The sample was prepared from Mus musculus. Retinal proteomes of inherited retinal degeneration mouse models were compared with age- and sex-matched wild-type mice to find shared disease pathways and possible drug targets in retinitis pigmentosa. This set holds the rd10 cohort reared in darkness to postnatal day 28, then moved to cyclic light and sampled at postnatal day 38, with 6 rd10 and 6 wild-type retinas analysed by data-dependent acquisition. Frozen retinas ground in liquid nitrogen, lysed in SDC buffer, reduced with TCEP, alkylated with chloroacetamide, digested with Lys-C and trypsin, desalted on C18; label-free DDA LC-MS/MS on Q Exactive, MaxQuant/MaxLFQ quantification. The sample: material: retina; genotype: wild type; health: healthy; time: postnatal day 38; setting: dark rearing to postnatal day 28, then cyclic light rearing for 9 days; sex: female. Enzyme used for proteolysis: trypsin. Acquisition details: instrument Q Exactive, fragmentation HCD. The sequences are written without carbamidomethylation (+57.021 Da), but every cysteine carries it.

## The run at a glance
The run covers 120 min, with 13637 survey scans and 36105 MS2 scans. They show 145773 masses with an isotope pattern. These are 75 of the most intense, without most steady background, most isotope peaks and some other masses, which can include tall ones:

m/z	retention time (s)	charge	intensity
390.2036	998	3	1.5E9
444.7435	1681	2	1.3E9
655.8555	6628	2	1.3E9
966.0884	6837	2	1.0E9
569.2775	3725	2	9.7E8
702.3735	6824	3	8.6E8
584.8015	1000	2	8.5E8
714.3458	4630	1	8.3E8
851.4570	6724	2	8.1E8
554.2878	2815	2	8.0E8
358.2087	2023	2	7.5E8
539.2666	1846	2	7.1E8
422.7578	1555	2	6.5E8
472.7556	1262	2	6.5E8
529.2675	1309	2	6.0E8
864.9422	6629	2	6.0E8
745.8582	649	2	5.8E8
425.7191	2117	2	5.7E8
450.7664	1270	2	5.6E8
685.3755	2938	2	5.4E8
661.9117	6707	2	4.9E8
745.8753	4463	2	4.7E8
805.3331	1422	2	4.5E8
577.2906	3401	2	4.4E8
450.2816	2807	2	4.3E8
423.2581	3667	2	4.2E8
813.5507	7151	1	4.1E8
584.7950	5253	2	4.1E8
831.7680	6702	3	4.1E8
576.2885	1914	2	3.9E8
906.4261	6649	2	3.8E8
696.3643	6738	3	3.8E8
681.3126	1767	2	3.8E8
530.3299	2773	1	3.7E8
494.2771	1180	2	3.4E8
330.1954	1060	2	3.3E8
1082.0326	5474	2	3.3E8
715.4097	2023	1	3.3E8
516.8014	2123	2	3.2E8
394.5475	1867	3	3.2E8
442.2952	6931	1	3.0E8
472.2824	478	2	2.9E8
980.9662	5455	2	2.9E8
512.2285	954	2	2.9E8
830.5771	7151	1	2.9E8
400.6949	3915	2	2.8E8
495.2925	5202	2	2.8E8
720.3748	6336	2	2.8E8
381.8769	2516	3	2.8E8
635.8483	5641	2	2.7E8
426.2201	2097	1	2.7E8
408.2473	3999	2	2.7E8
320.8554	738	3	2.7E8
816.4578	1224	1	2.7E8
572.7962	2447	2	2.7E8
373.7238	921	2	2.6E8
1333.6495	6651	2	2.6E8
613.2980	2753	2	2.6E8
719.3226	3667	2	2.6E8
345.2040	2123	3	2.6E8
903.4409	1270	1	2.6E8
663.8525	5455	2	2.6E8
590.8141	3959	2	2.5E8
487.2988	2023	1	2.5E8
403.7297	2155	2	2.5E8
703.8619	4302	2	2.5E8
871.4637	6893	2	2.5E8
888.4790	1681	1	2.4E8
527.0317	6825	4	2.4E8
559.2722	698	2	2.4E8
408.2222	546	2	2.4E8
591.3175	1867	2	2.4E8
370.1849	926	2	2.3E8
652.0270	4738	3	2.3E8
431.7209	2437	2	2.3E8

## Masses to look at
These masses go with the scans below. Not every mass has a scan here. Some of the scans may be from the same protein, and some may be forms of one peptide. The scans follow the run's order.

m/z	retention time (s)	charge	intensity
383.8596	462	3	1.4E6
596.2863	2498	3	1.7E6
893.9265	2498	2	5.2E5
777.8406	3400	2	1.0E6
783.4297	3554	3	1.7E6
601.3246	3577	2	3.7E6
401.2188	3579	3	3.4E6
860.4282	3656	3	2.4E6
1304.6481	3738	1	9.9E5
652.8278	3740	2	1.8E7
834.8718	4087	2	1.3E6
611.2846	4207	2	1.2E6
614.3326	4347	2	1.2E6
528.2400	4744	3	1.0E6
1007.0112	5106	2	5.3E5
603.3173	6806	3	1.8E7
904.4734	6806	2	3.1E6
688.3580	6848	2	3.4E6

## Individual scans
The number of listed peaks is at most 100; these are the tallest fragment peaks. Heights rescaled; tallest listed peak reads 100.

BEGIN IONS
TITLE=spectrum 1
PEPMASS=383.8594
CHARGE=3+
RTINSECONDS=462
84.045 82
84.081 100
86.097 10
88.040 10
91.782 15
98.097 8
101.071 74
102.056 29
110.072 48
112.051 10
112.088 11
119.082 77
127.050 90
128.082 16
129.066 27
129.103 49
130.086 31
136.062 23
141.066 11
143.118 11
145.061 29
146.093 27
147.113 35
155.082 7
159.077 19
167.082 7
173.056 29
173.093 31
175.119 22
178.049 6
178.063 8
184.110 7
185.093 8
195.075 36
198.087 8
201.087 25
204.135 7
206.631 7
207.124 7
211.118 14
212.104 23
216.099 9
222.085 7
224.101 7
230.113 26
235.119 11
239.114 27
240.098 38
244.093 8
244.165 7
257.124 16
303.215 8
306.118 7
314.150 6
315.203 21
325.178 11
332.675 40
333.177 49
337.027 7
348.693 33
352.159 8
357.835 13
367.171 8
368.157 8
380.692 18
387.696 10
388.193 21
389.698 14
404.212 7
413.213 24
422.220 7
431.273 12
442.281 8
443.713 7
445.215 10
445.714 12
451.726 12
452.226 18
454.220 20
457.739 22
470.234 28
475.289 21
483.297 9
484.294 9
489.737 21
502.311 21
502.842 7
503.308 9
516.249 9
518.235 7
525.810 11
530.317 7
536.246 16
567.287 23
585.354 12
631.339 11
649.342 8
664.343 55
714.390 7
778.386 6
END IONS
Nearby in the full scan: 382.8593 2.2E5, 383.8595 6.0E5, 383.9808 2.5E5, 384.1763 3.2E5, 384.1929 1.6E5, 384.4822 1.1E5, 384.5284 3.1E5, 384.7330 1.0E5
Candidates: {"TQQQPPHGEK": 0.99}
From: Valine--tRNA ligase (Vars1, Q9Z1Q9)
Peak annotations: [(84.045, "immonium E-H2O"), (84.081, "immonium K-NH3"), (101.071, "immonium Q"), (102.056, "immonium E"), (110.072, "immonium H"), (129.103, "y1-H2O"), (130.086, "y1-NH3"), (147.113, "y1"), (212.104, "b2-H2O"), (230.113, "b2"), (332.675, "y6(2+)"), (333.177, "y3"), (387.696, "y7-H2O(2+)"), (388.193, "y7-NH3(2+)"), (451.726, "y8-H2O(2+)"), (452.226, "y4-H2O"), (470.234, "y4"), (516.249, "y9-NH3(2+)"), (518.235, "internal PPHGE"), (567.287, "y5"), (664.343, "y6")]

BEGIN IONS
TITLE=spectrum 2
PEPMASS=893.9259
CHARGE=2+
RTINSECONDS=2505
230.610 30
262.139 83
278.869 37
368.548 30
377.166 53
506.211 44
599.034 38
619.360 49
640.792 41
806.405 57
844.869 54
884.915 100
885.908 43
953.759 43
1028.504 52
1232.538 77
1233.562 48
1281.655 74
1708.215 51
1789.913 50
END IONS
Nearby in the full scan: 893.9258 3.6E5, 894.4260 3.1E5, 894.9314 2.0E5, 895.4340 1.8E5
Candidates: {"ELAQIAGRPTEDEDDK": 0.90}
From: Protein phosphatase 1G (Ppm1g, Q61074)
Peak annotations: [(262.139, "y2"), (377.166, "y3"), (506.211, "y4"), (884.915, "precursor-H2O(2+)"), (1232.538, "y11")]

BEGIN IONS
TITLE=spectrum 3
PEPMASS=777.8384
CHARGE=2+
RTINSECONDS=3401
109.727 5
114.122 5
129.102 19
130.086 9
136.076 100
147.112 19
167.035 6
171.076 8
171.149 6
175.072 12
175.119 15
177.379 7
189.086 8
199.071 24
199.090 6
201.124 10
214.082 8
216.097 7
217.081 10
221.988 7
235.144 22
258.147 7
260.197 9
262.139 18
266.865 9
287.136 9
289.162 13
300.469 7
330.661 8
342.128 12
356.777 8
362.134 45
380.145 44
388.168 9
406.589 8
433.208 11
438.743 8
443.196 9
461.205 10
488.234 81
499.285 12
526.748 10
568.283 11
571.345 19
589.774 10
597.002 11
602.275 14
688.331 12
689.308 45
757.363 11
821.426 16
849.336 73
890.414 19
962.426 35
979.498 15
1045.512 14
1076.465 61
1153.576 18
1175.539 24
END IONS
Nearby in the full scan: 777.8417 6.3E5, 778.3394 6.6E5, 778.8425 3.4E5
Candidates: {"ESYVNLCSNPEDK": 0.99}
From: Cullin-5 (Cul5, Q9D5V5)
Peak annotations: [(129.102, "y1-H2O"), (130.086, "y1-NH3"), (136.076, "immonium Y"), (147.112, "y1"), (189.086, "a2"), (199.071, "b2-H2O"), (217.081, "b2"), (262.139, "y2"), (342.128, "internal PED"), (362.134, "b3-H2O"), (380.145, "b3"), (461.205, "b4-H2O"), (488.234, "y4"), (602.275, "y5"), (688.331, "b6-H2O"), (689.308, "y6"), (849.336, "y7"), (962.426, "y8"), (1076.465, "y9"), (1175.539, "y10")]

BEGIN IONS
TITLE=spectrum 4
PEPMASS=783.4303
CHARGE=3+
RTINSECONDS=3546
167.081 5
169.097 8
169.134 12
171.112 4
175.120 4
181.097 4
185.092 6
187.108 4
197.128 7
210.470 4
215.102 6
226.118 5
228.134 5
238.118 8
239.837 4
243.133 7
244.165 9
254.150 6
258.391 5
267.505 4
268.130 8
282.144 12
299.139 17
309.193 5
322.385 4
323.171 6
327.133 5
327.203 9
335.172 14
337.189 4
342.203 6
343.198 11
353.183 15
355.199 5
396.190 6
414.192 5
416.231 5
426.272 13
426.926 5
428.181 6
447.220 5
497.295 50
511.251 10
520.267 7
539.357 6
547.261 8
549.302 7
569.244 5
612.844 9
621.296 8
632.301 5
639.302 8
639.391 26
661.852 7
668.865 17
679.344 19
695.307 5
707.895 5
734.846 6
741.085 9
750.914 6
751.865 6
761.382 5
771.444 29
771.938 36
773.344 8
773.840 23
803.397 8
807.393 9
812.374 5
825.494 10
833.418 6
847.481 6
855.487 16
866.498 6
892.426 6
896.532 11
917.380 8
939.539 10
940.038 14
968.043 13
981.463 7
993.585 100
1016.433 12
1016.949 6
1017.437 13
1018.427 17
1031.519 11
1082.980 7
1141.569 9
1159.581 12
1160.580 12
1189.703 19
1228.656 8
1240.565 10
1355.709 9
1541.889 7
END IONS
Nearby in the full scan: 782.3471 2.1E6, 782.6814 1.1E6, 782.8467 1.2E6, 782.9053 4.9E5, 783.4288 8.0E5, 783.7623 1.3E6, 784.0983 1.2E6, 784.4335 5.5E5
Candidates: {"GAPSTGPAPAPGPTPVPASVPRPAAK": 0.90}
From: Beta-crystallin B1 (Crybb1, Q9WVJ5)
Peak annotations: [(226.118, "b3"), (323.171, "internal GPAP"), (337.189, "internal PAPA"), (353.183, "internal PGPT"), (355.199, "internal VPAS"), (396.190, "b5-H2O"), (414.192, "b5"), (497.295, "y10(2+)"), (511.251, "internal PSTGPA"), (549.302, "internal PGPTPV"), (621.296, "b8-H2O"), (639.302, "b8"), (639.391, "y6"), (771.444, "y16(2+)"), (807.393, "b10"), (825.494, "y8"), (855.487, "y18(2+)"), (896.532, "y9"), (939.539, "y20(2+)"), (940.038, "y20(2+) 13C"), (968.043, "y21(2+)"), (993.585, "y10"), (1141.569, "b14-H2O"), (1159.581, "b14"), (1160.580, "b14 13C"), (1189.703, "y12"), (1355.709, "b16"), (1541.889, "y16")]

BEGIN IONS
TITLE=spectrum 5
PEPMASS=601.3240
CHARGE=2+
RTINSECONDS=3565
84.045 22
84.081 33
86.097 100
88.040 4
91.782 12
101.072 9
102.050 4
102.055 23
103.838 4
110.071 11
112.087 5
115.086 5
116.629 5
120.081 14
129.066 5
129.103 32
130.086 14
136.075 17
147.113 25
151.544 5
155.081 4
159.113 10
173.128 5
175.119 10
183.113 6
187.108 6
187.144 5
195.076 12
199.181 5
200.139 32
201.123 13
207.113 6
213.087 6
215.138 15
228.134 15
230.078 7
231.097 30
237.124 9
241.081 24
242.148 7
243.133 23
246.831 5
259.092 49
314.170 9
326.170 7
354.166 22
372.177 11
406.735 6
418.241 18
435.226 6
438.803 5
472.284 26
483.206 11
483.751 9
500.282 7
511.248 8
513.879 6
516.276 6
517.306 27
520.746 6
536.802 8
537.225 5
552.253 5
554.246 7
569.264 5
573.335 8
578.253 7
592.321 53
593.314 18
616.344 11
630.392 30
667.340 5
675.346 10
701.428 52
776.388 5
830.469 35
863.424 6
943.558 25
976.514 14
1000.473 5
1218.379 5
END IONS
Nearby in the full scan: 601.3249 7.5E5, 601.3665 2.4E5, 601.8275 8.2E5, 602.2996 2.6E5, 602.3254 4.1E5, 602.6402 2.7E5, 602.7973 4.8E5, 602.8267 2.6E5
Candidates: {"EELEALVRDK": 0.99}
From: Dihydropyrimidinase-related protein 4 (Dpysl4, O35098)
Peak annotations: [(84.045, "immonium E-H2O"), (84.081, "immonium K-NH3"), (86.097, "immonium L/I"), (88.040, "immonium D"), (102.055, "a1"), (112.087, "immonium R-NH3"), (129.103, "y1-H2O"), (130.086, "y1-NH3"), (147.113, "y1"), (215.138, "internal EL-CO"), (231.097, "a2"), (241.081, "b2-H2O"), (243.133, "internal EL"), (259.092, "b2"), (314.170, "internal LEA"), (354.166, "b3-H2O"), (372.177, "b3"), (406.735, "y7-H2O(2+)"), (418.241, "y3"), (472.284, "y8(2+)"), (483.206, "b4-H2O"), (500.282, "y4-NH3"), (517.306, "y4"), (536.802, "y9(2+)"), (554.246, "b5-H2O"), (592.321, "precursor-H2O(2+)"), (630.392, "y5"), (701.428, "y6"), (830.469, "y7"), (943.558, "y8")]

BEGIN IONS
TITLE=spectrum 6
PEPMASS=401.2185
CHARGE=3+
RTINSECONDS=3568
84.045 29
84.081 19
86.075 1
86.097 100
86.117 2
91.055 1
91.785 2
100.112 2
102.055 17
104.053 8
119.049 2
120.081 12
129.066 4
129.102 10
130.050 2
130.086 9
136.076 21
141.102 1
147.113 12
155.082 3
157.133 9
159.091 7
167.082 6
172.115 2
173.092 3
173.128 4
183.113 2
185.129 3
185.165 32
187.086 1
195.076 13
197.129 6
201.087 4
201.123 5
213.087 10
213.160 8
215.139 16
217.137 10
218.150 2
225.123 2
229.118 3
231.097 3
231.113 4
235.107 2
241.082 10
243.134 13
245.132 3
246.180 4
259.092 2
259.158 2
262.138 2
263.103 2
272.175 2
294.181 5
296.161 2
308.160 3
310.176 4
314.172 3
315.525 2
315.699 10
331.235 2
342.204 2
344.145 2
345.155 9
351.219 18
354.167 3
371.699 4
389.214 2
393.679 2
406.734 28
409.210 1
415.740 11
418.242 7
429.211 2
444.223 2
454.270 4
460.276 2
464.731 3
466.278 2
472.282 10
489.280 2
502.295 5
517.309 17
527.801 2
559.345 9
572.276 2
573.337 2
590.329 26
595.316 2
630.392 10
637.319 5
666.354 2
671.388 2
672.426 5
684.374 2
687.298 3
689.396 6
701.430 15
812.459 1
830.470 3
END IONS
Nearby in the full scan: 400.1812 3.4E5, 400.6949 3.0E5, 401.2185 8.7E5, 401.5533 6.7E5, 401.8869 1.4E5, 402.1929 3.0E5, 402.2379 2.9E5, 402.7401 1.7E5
Same neutral mass as scan 5, in a different charge state and at about the same time. Recurring here: scan 5's b2, y1, y3, y4, y5, y6, y7 and y8(2+).
Candidates: {"EELEALVRDK": 0.99}
From: Dihydropyrimidinase-related protein 4 (Dpysl4, O35098)
Peak annotations: [(84.045, "immonium E-H2O"), (84.081, "immonium K-NH3"), (86.097, "immonium L/I"), (102.055, "a1"), (129.102, "y1-H2O"), (130.086, "y1-NH3"), (147.113, "y1"), (157.133, "internal AL-CO"), (173.092, "internal EA-CO"), (185.129, "internal AL"), (185.165, "internal LV-CO"), (201.087, "internal EA"), (213.160, "internal LV"), (215.139, "internal EL-CO"), (225.123, "internal EL-H2O"), (231.097, "a2"), (241.082, "b2-H2O"), (243.134, "internal EL"), (259.092, "b2"), (259.158, "y4(2+)"), (262.138, "y2"), (296.161, "internal LEA-H2O"), (314.172, "internal LEA"), (315.699, "y5(2+)"), (351.219, "y6(2+)"), (354.167, "b3-H2O"), (406.734, "y7-H2O(2+)"), (415.740, "y7(2+)"), (418.242, "y3"), (472.282, "y8(2+)"), (517.309, "y4"), (527.801, "y9-H2O(2+)"), (630.392, "y5"), (701.430, "y6"), (812.459, "y7-H2O"), (830.470, "y7")]

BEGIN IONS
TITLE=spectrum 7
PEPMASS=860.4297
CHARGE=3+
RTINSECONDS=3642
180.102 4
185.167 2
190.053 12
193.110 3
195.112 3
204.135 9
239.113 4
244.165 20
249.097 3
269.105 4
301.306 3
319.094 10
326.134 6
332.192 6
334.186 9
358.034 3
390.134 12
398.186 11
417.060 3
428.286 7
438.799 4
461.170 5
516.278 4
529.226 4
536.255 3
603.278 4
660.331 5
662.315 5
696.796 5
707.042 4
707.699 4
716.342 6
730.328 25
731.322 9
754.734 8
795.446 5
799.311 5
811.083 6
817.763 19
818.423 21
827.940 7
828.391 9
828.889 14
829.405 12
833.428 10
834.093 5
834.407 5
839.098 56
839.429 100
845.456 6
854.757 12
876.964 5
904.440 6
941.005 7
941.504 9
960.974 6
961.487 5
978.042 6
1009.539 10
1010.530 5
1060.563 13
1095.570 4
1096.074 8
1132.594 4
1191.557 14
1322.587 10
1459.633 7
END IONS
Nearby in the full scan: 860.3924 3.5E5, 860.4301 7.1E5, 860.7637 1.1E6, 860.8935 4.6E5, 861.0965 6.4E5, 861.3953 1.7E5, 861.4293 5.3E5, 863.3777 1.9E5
Candidates: {"[+42.0106]-M[+15.9949]EAATHQVGM[+15.9949]AGPRPVVLSGPSGAGK": 0.90}
From: Guanylate kinase (Guk1, E9Q7K1)
Peak annotations: [(190.053, "b1"), (204.135, "y2"), (319.094, "b2"), (326.134, "b3-CH4SO"), (332.192, "y4"), (390.134, "b3"), (461.170, "b4"), (516.278, "y6"), (660.331, "y8"), (839.098, "precursor-CH4SO(3+)"), (839.429, "precursor-CH4SO(3+) 13C"), (854.757, "precursor-NH3(3+)"), (876.964, "y19(2+)"), (941.005, "y20(2+)"), (941.504, "y20(2+) 13C"), (1009.539, "y21(2+)"), (1095.570, "y23(2+)"), (1096.074, "y23(2+) 13C")]
Probable second peptide in the scan: LM[+15.9949]HMADTIEEGTMPK, charge 2, m/z 860.39; its peaks: y2 244.165, b3 398.186, b4 529.226, y6 662.315, y8 904.440, y11 1191.557

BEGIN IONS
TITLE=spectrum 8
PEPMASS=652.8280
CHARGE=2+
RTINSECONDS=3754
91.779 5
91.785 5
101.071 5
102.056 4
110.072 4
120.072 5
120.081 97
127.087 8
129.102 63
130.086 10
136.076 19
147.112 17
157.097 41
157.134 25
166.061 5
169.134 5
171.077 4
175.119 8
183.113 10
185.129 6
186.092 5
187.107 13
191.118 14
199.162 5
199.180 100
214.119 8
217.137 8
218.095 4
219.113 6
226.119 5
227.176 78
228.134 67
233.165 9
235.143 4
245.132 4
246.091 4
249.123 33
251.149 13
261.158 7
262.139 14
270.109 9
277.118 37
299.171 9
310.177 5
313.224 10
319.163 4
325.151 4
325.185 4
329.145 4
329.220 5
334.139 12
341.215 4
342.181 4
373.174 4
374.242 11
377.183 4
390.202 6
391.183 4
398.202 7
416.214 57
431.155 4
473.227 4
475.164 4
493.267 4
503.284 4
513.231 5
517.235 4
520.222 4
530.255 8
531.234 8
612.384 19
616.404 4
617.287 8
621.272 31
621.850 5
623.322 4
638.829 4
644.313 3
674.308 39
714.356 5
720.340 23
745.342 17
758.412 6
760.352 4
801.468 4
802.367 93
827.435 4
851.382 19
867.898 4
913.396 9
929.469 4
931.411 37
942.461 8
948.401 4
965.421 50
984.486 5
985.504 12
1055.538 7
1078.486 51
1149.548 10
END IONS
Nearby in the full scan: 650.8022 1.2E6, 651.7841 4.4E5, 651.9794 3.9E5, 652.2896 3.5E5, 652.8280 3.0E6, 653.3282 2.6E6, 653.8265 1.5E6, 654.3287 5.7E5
Candidates: {"LLFEGAGSNPGDK": 0.99}
From: V-type proton ATPase subunit d 1 (Atp6v0d1, P51863)
Peak annotations: [(102.056, "immonium E"), (120.081, "immonium F"), (129.102, "y1-H2O"), (130.086, "y1-NH3"), (147.112, "y1"), (199.180, "a2"), (227.176, "b2"), (233.165, "internal LF-CO"), (249.123, "internal FE-CO"), (261.158, "internal LF"), (262.139, "y2"), (270.109, "internal PGD"), (277.118, "internal FE"), (319.163, "y3"), (329.145, "y7-NH3(2+)"), (334.139, "internal FEG"), (373.174, "y8(2+)"), (374.242, "b3"), (390.202, "internal LFE"), (398.202, "y4-H2O"), (416.214, "y4"), (503.284, "b4"), (513.231, "y5-NH3"), (530.255, "y5"), (531.234, "y11-NH3(2+)"), (617.287, "y6"), (644.313, "precursor-NH3(2+)"), (674.308, "y7"), (745.342, "y8"), (802.367, "y9"), (913.396, "y10-H2O"), (931.411, "y10"), (1078.486, "y11")]

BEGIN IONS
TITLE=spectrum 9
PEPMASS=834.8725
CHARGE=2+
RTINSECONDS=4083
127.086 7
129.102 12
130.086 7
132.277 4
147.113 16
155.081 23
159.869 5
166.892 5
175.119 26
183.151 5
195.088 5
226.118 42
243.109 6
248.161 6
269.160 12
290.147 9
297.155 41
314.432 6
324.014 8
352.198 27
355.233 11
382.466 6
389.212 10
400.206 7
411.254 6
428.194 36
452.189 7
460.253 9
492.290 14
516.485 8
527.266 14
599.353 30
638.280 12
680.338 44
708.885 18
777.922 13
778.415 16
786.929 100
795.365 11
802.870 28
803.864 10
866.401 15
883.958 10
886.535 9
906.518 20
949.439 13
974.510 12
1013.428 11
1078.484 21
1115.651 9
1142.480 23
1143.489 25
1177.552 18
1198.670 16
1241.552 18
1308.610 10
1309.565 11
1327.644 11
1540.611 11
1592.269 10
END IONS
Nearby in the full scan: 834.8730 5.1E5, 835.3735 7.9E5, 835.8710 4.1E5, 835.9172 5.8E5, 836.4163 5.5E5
Candidates: unknown

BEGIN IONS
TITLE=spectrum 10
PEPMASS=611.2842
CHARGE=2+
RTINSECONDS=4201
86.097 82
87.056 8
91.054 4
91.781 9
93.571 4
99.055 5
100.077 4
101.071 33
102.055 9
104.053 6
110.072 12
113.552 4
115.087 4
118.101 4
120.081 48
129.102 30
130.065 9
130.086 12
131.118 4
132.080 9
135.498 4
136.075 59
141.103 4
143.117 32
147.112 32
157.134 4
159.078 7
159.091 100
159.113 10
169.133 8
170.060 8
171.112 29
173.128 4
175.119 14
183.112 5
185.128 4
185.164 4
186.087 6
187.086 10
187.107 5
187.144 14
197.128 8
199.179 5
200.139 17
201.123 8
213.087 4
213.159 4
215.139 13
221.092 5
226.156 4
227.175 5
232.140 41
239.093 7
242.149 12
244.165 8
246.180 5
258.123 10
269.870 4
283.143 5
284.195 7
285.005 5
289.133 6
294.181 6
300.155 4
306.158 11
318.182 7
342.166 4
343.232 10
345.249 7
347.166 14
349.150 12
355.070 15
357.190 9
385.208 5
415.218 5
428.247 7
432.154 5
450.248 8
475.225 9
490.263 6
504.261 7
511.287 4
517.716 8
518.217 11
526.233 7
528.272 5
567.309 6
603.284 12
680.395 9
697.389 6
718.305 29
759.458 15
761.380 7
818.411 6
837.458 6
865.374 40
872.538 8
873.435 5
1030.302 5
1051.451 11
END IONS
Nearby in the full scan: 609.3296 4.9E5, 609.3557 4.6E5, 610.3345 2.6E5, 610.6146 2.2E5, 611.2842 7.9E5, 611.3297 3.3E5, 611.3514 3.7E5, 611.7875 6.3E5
Candidates: {"VAWFDQQN[+0.9840]GR": 0.99}
From: H1.10 linker histone (H1f10, A0A991ENW0)
Peak annotations: [(101.071, "immonium Q"), (120.081, "immonium F"), (143.117, "a2"), (159.091, "immonium W"), (171.112, "b2"), (175.119, "y1"), (232.140, "y2"), (347.166, "y3"), (357.190, "b3"), (475.225, "y4"), (504.261, "b4"), (517.716, "y8-NH3(2+)"), (518.217, "y8-NH3(2+) 13C"), (526.233, "y8(2+)"), (603.284, "y5"), (718.305, "y6"), (865.374, "y7"), (1051.451, "y8")]

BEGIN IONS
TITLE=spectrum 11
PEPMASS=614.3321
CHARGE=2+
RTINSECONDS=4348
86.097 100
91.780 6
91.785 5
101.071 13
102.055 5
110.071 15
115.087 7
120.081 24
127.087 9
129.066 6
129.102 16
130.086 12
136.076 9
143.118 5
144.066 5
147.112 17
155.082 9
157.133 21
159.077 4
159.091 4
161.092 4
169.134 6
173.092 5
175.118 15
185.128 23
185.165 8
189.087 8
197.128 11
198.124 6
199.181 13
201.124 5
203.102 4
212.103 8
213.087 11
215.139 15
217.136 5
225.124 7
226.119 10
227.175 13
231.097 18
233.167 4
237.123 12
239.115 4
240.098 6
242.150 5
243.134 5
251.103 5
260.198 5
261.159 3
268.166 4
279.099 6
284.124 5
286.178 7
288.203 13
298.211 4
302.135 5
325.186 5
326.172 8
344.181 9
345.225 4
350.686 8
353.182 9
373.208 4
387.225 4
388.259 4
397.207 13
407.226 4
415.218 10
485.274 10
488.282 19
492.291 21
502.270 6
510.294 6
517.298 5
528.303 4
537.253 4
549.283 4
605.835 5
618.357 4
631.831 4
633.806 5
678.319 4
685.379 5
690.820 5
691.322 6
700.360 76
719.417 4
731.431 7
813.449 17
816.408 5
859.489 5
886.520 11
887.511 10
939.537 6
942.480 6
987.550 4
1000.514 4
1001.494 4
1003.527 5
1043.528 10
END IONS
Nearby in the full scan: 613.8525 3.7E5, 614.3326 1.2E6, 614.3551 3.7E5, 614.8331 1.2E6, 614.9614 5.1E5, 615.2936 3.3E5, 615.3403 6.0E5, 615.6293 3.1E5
Candidates: {"LATELPDAELR": 0.99}
From: Cullin-5 (Cul5, Q9D5V5)
Peak annotations: [(86.097, "immonium L/I"), (102.055, "immonium E"), (157.133, "a2"), (175.118, "y1"), (185.128, "b2"), (268.166, "b3-H2O"), (284.124, "internal PDA"), (286.178, "b3"), (288.203, "y2"), (302.135, "internal ATE"), (326.172, "internal LPD"), (344.181, "internal TEL"), (350.686, "y6(2+)"), (387.225, "a4"), (397.207, "b4-H2O"), (407.226, "y7(2+)"), (415.218, "b4"), (488.282, "y4"), (510.294, "b5-H2O"), (528.303, "b5"), (549.283, "y10-NH3(2+)"), (700.360, "y6"), (813.449, "y7"), (942.480, "y8"), (1043.528, "y9")]

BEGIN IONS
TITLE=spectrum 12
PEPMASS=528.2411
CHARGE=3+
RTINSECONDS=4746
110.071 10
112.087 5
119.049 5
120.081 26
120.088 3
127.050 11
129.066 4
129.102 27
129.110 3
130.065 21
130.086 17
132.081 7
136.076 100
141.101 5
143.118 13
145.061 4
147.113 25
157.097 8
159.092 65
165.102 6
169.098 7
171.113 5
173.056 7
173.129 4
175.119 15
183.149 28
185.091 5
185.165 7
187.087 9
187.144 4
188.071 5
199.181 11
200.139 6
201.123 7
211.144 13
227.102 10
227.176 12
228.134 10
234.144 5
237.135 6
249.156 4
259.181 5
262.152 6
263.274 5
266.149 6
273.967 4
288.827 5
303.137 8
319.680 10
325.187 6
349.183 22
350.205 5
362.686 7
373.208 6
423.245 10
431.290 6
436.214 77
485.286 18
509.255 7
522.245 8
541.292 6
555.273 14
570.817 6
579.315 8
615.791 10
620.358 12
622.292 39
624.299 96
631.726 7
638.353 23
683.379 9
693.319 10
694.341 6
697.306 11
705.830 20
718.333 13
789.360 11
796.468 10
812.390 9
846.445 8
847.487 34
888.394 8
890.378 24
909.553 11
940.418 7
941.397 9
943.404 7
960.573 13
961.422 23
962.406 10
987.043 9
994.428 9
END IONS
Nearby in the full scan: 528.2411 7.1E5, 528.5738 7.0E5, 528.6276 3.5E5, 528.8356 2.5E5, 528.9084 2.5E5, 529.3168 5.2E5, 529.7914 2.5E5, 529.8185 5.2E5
Candidates: {"GDYPRWDAWSSSR": 0.99}
From: Beta-crystallin B3 (Crybb3, Q9JJU9)
Peak annotations: [(112.087, "immonium R-NH3"), (136.076, "immonium Y"), (145.061, "a2"), (159.092, "immonium W"), (173.056, "b2"), (175.119, "y1"), (262.152, "y2"), (303.137, "y5-NH3(2+)"), (349.183, "y3"), (436.214, "y4"), (615.791, "y10-NH3(2+)"), (622.292, "y5"), (624.299, "y10(2+)"), (705.830, "y11(2+)"), (890.378, "b7"), (943.404, "b8-H2O"), (961.422, "b8"), (994.428, "y8")]

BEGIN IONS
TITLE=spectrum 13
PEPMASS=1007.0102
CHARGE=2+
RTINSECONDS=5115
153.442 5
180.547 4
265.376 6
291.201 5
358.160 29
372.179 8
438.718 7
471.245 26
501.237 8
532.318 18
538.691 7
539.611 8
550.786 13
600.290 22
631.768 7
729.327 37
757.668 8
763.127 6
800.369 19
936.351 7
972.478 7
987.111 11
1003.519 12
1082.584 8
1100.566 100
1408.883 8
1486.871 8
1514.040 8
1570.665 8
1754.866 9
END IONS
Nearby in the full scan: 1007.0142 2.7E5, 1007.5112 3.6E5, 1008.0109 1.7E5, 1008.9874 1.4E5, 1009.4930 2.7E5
Candidates: {"[+42.0106]-SVELEEALPPTSADGTARK": 0.90}
From: H1.10 linker histone (H1f10, A0A991ENW0)
Peak annotations: [(358.160, "b3"), (372.179, "internal ELE"), (471.245, "b4"), (532.318, "y5"), (550.786, "y11(2+)"), (600.290, "b5"), (729.327, "b6"), (800.369, "b7"), (1003.519, "y10"), (1100.566, "y11")]

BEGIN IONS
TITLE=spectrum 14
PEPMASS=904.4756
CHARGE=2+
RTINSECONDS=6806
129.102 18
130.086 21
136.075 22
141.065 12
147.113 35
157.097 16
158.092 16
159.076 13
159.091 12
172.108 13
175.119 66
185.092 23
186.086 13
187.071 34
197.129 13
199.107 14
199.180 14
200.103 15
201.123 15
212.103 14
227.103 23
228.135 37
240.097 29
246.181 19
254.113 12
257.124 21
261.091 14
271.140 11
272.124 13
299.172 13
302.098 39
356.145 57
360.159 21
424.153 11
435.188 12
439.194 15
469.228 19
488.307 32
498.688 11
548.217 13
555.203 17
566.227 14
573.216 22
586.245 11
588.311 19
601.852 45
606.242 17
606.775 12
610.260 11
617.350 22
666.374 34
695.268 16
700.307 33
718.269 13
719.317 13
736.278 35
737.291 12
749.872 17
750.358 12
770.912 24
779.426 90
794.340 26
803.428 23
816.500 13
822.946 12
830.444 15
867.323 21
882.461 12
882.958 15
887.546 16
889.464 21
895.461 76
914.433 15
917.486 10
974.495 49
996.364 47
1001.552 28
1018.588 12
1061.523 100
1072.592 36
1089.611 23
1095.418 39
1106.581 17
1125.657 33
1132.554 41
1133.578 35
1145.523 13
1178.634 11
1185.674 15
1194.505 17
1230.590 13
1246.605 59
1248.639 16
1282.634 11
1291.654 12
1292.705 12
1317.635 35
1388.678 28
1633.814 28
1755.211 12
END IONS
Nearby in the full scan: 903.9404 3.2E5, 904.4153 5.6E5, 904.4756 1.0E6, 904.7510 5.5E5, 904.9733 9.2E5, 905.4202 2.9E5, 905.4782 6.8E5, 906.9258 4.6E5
Candidates: {"YSPEEIAMATVTALRR": 0.99}
From: Fructose-bisphosphate aldolase C (Aldoc, P05063)
Peak annotations: [(136.075, "immonium Y"), (158.092, "y1-NH3"), (175.119, "y1"), (356.145, "internal PEE"), (469.228, "internal PEEI"), (601.852, "y11(2+)"), (606.242, "b5"), (666.374, "y12(2+)"), (719.317, "b6"), (770.912, "y14-NH3(2+)"), (779.426, "y14(2+)"), (816.500, "y7"), (822.946, "y15(2+)"), (887.546, "y8"), (895.461, "precursor-H2O(2+)"), (1001.552, "y9-NH3"), (1018.588, "y9"), (1072.592, "y10-NH3"), (1089.611, "y10"), (1185.674, "y11-NH3"), (1633.814, "b15")]

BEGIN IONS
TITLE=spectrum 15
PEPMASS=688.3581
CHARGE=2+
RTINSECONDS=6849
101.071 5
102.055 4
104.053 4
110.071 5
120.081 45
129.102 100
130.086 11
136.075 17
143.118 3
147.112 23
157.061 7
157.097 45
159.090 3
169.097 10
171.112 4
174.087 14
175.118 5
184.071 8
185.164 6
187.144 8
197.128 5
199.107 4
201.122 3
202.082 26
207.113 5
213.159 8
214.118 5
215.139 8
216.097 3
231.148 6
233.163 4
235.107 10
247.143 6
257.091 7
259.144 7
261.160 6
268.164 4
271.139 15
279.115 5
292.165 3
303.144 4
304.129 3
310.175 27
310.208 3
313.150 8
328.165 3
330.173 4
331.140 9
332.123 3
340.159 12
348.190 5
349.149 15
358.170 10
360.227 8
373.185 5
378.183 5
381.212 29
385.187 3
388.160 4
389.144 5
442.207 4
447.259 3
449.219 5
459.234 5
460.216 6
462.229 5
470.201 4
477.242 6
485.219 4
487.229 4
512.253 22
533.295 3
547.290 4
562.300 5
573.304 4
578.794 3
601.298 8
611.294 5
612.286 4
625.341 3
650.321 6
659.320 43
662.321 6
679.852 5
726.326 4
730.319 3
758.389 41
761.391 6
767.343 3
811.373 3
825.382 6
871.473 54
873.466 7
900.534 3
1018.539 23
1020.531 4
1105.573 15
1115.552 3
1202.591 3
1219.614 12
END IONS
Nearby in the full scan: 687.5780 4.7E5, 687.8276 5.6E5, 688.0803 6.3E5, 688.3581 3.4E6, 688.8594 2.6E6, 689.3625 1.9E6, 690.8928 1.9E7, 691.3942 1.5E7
Candidates: {"GVNSFLVFMAYK": 0.99}
From: Dihydropyrimidinase-related protein 4 (Dpysl4, O35098)
Peak annotations: [(104.053, "immonium M"), (120.081, "immonium F"), (129.102, "a2"), (130.086, "y1-NH3"), (136.075, "immonium Y"), (147.112, "y1"), (157.097, "b2"), (174.087, "internal NS-CO"), (184.071, "internal NS-H2O"), (185.164, "internal LV-CO"), (202.082, "internal NS"), (207.113, "internal SF-CO"), (213.159, "internal LV"), (214.118, "internal VN"), (233.163, "internal FL-CO"), (235.107, "internal SF"), (247.143, "internal VF"), (261.160, "internal FL"), (271.139, "b3"), (279.115, "internal FM"), (292.165, "y2-H2O"), (310.175, "y2"), (331.140, "internal NSF-H2O"), (340.159, "b4-H2O"), (348.190, "internal SFL"), (349.149, "internal NSF"), (358.170, "b4"), (360.227, "internal FLV"), (378.183, "internal VFM"), (381.212, "y3"), (447.259, "internal SFLV"), (449.219, "internal VFMA"), (487.229, "b5-H2O"), (512.253, "y4"), (601.298, "b6-NH3"), (659.320, "y5"), (758.389, "y6"), (871.473, "y7"), (1018.539, "y8"), (1105.573, "y9"), (1202.591, "y10-NH3"), (1219.614, "y10")]

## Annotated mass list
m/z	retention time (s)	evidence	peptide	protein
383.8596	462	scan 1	TQQQPPHGEK	Vars1
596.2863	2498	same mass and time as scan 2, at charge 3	ELAQIAGRPTEDEDDK	Ppm1g
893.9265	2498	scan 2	ELAQIAGRPTEDEDDK	Ppm1g
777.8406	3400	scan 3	ESYVNLCSNPEDK	Cul5
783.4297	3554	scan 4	GAPSTGPAPAPGPTPVPASVPRPAAK	Crybb1
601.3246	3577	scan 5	EELEALVRDK	Dpysl4
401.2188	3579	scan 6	EELEALVRDK	Dpysl4
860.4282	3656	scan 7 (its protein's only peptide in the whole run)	[+42.0106]-M[+15.9949]EAATHQVGM[+15.9949]AGPRPVVLSGPSGAGK	Guk1 (rests on one peptide)
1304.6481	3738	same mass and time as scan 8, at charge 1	LLFEGAGSNPGDK	Atp6v0d1
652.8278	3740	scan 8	LLFEGAGSNPGDK	Atp6v0d1
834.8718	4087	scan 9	unknown	-
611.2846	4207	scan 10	VAWFDQQN[+0.9840]GR	H1f10
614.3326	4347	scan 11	LATELPDAELR	Cul5
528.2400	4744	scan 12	GDYPRWDAWSSSR	Crybb3
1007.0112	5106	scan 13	[+42.0106]-SVELEEALPPTSADGTARK	H1f10
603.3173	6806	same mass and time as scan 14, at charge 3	YSPEEIAMATVTALRR	Aldoc
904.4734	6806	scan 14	YSPEEIAMATVTALRR	Aldoc
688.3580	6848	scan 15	GVNSFLVFMAYK	Dpysl4

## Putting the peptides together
- Scans 3 and 11: 2 peptides of Cullin-5 (Cul5, Q9D5V5). These scans cover residues 182-194 and 621-631 of its 780 residues.
- Scans 5, 6 and 15: 2 peptides of Dihydropyrimidinase-related protein 4 (Dpysl4, O35098). These scans cover residues 150-171 of its 572 residues.
- Scans 10 and 13: 2 peptides of H1.10 linker histone (H1f10, A0A991ENW0). These scans cover residues 53-71 and 127-136 of its 239 residues.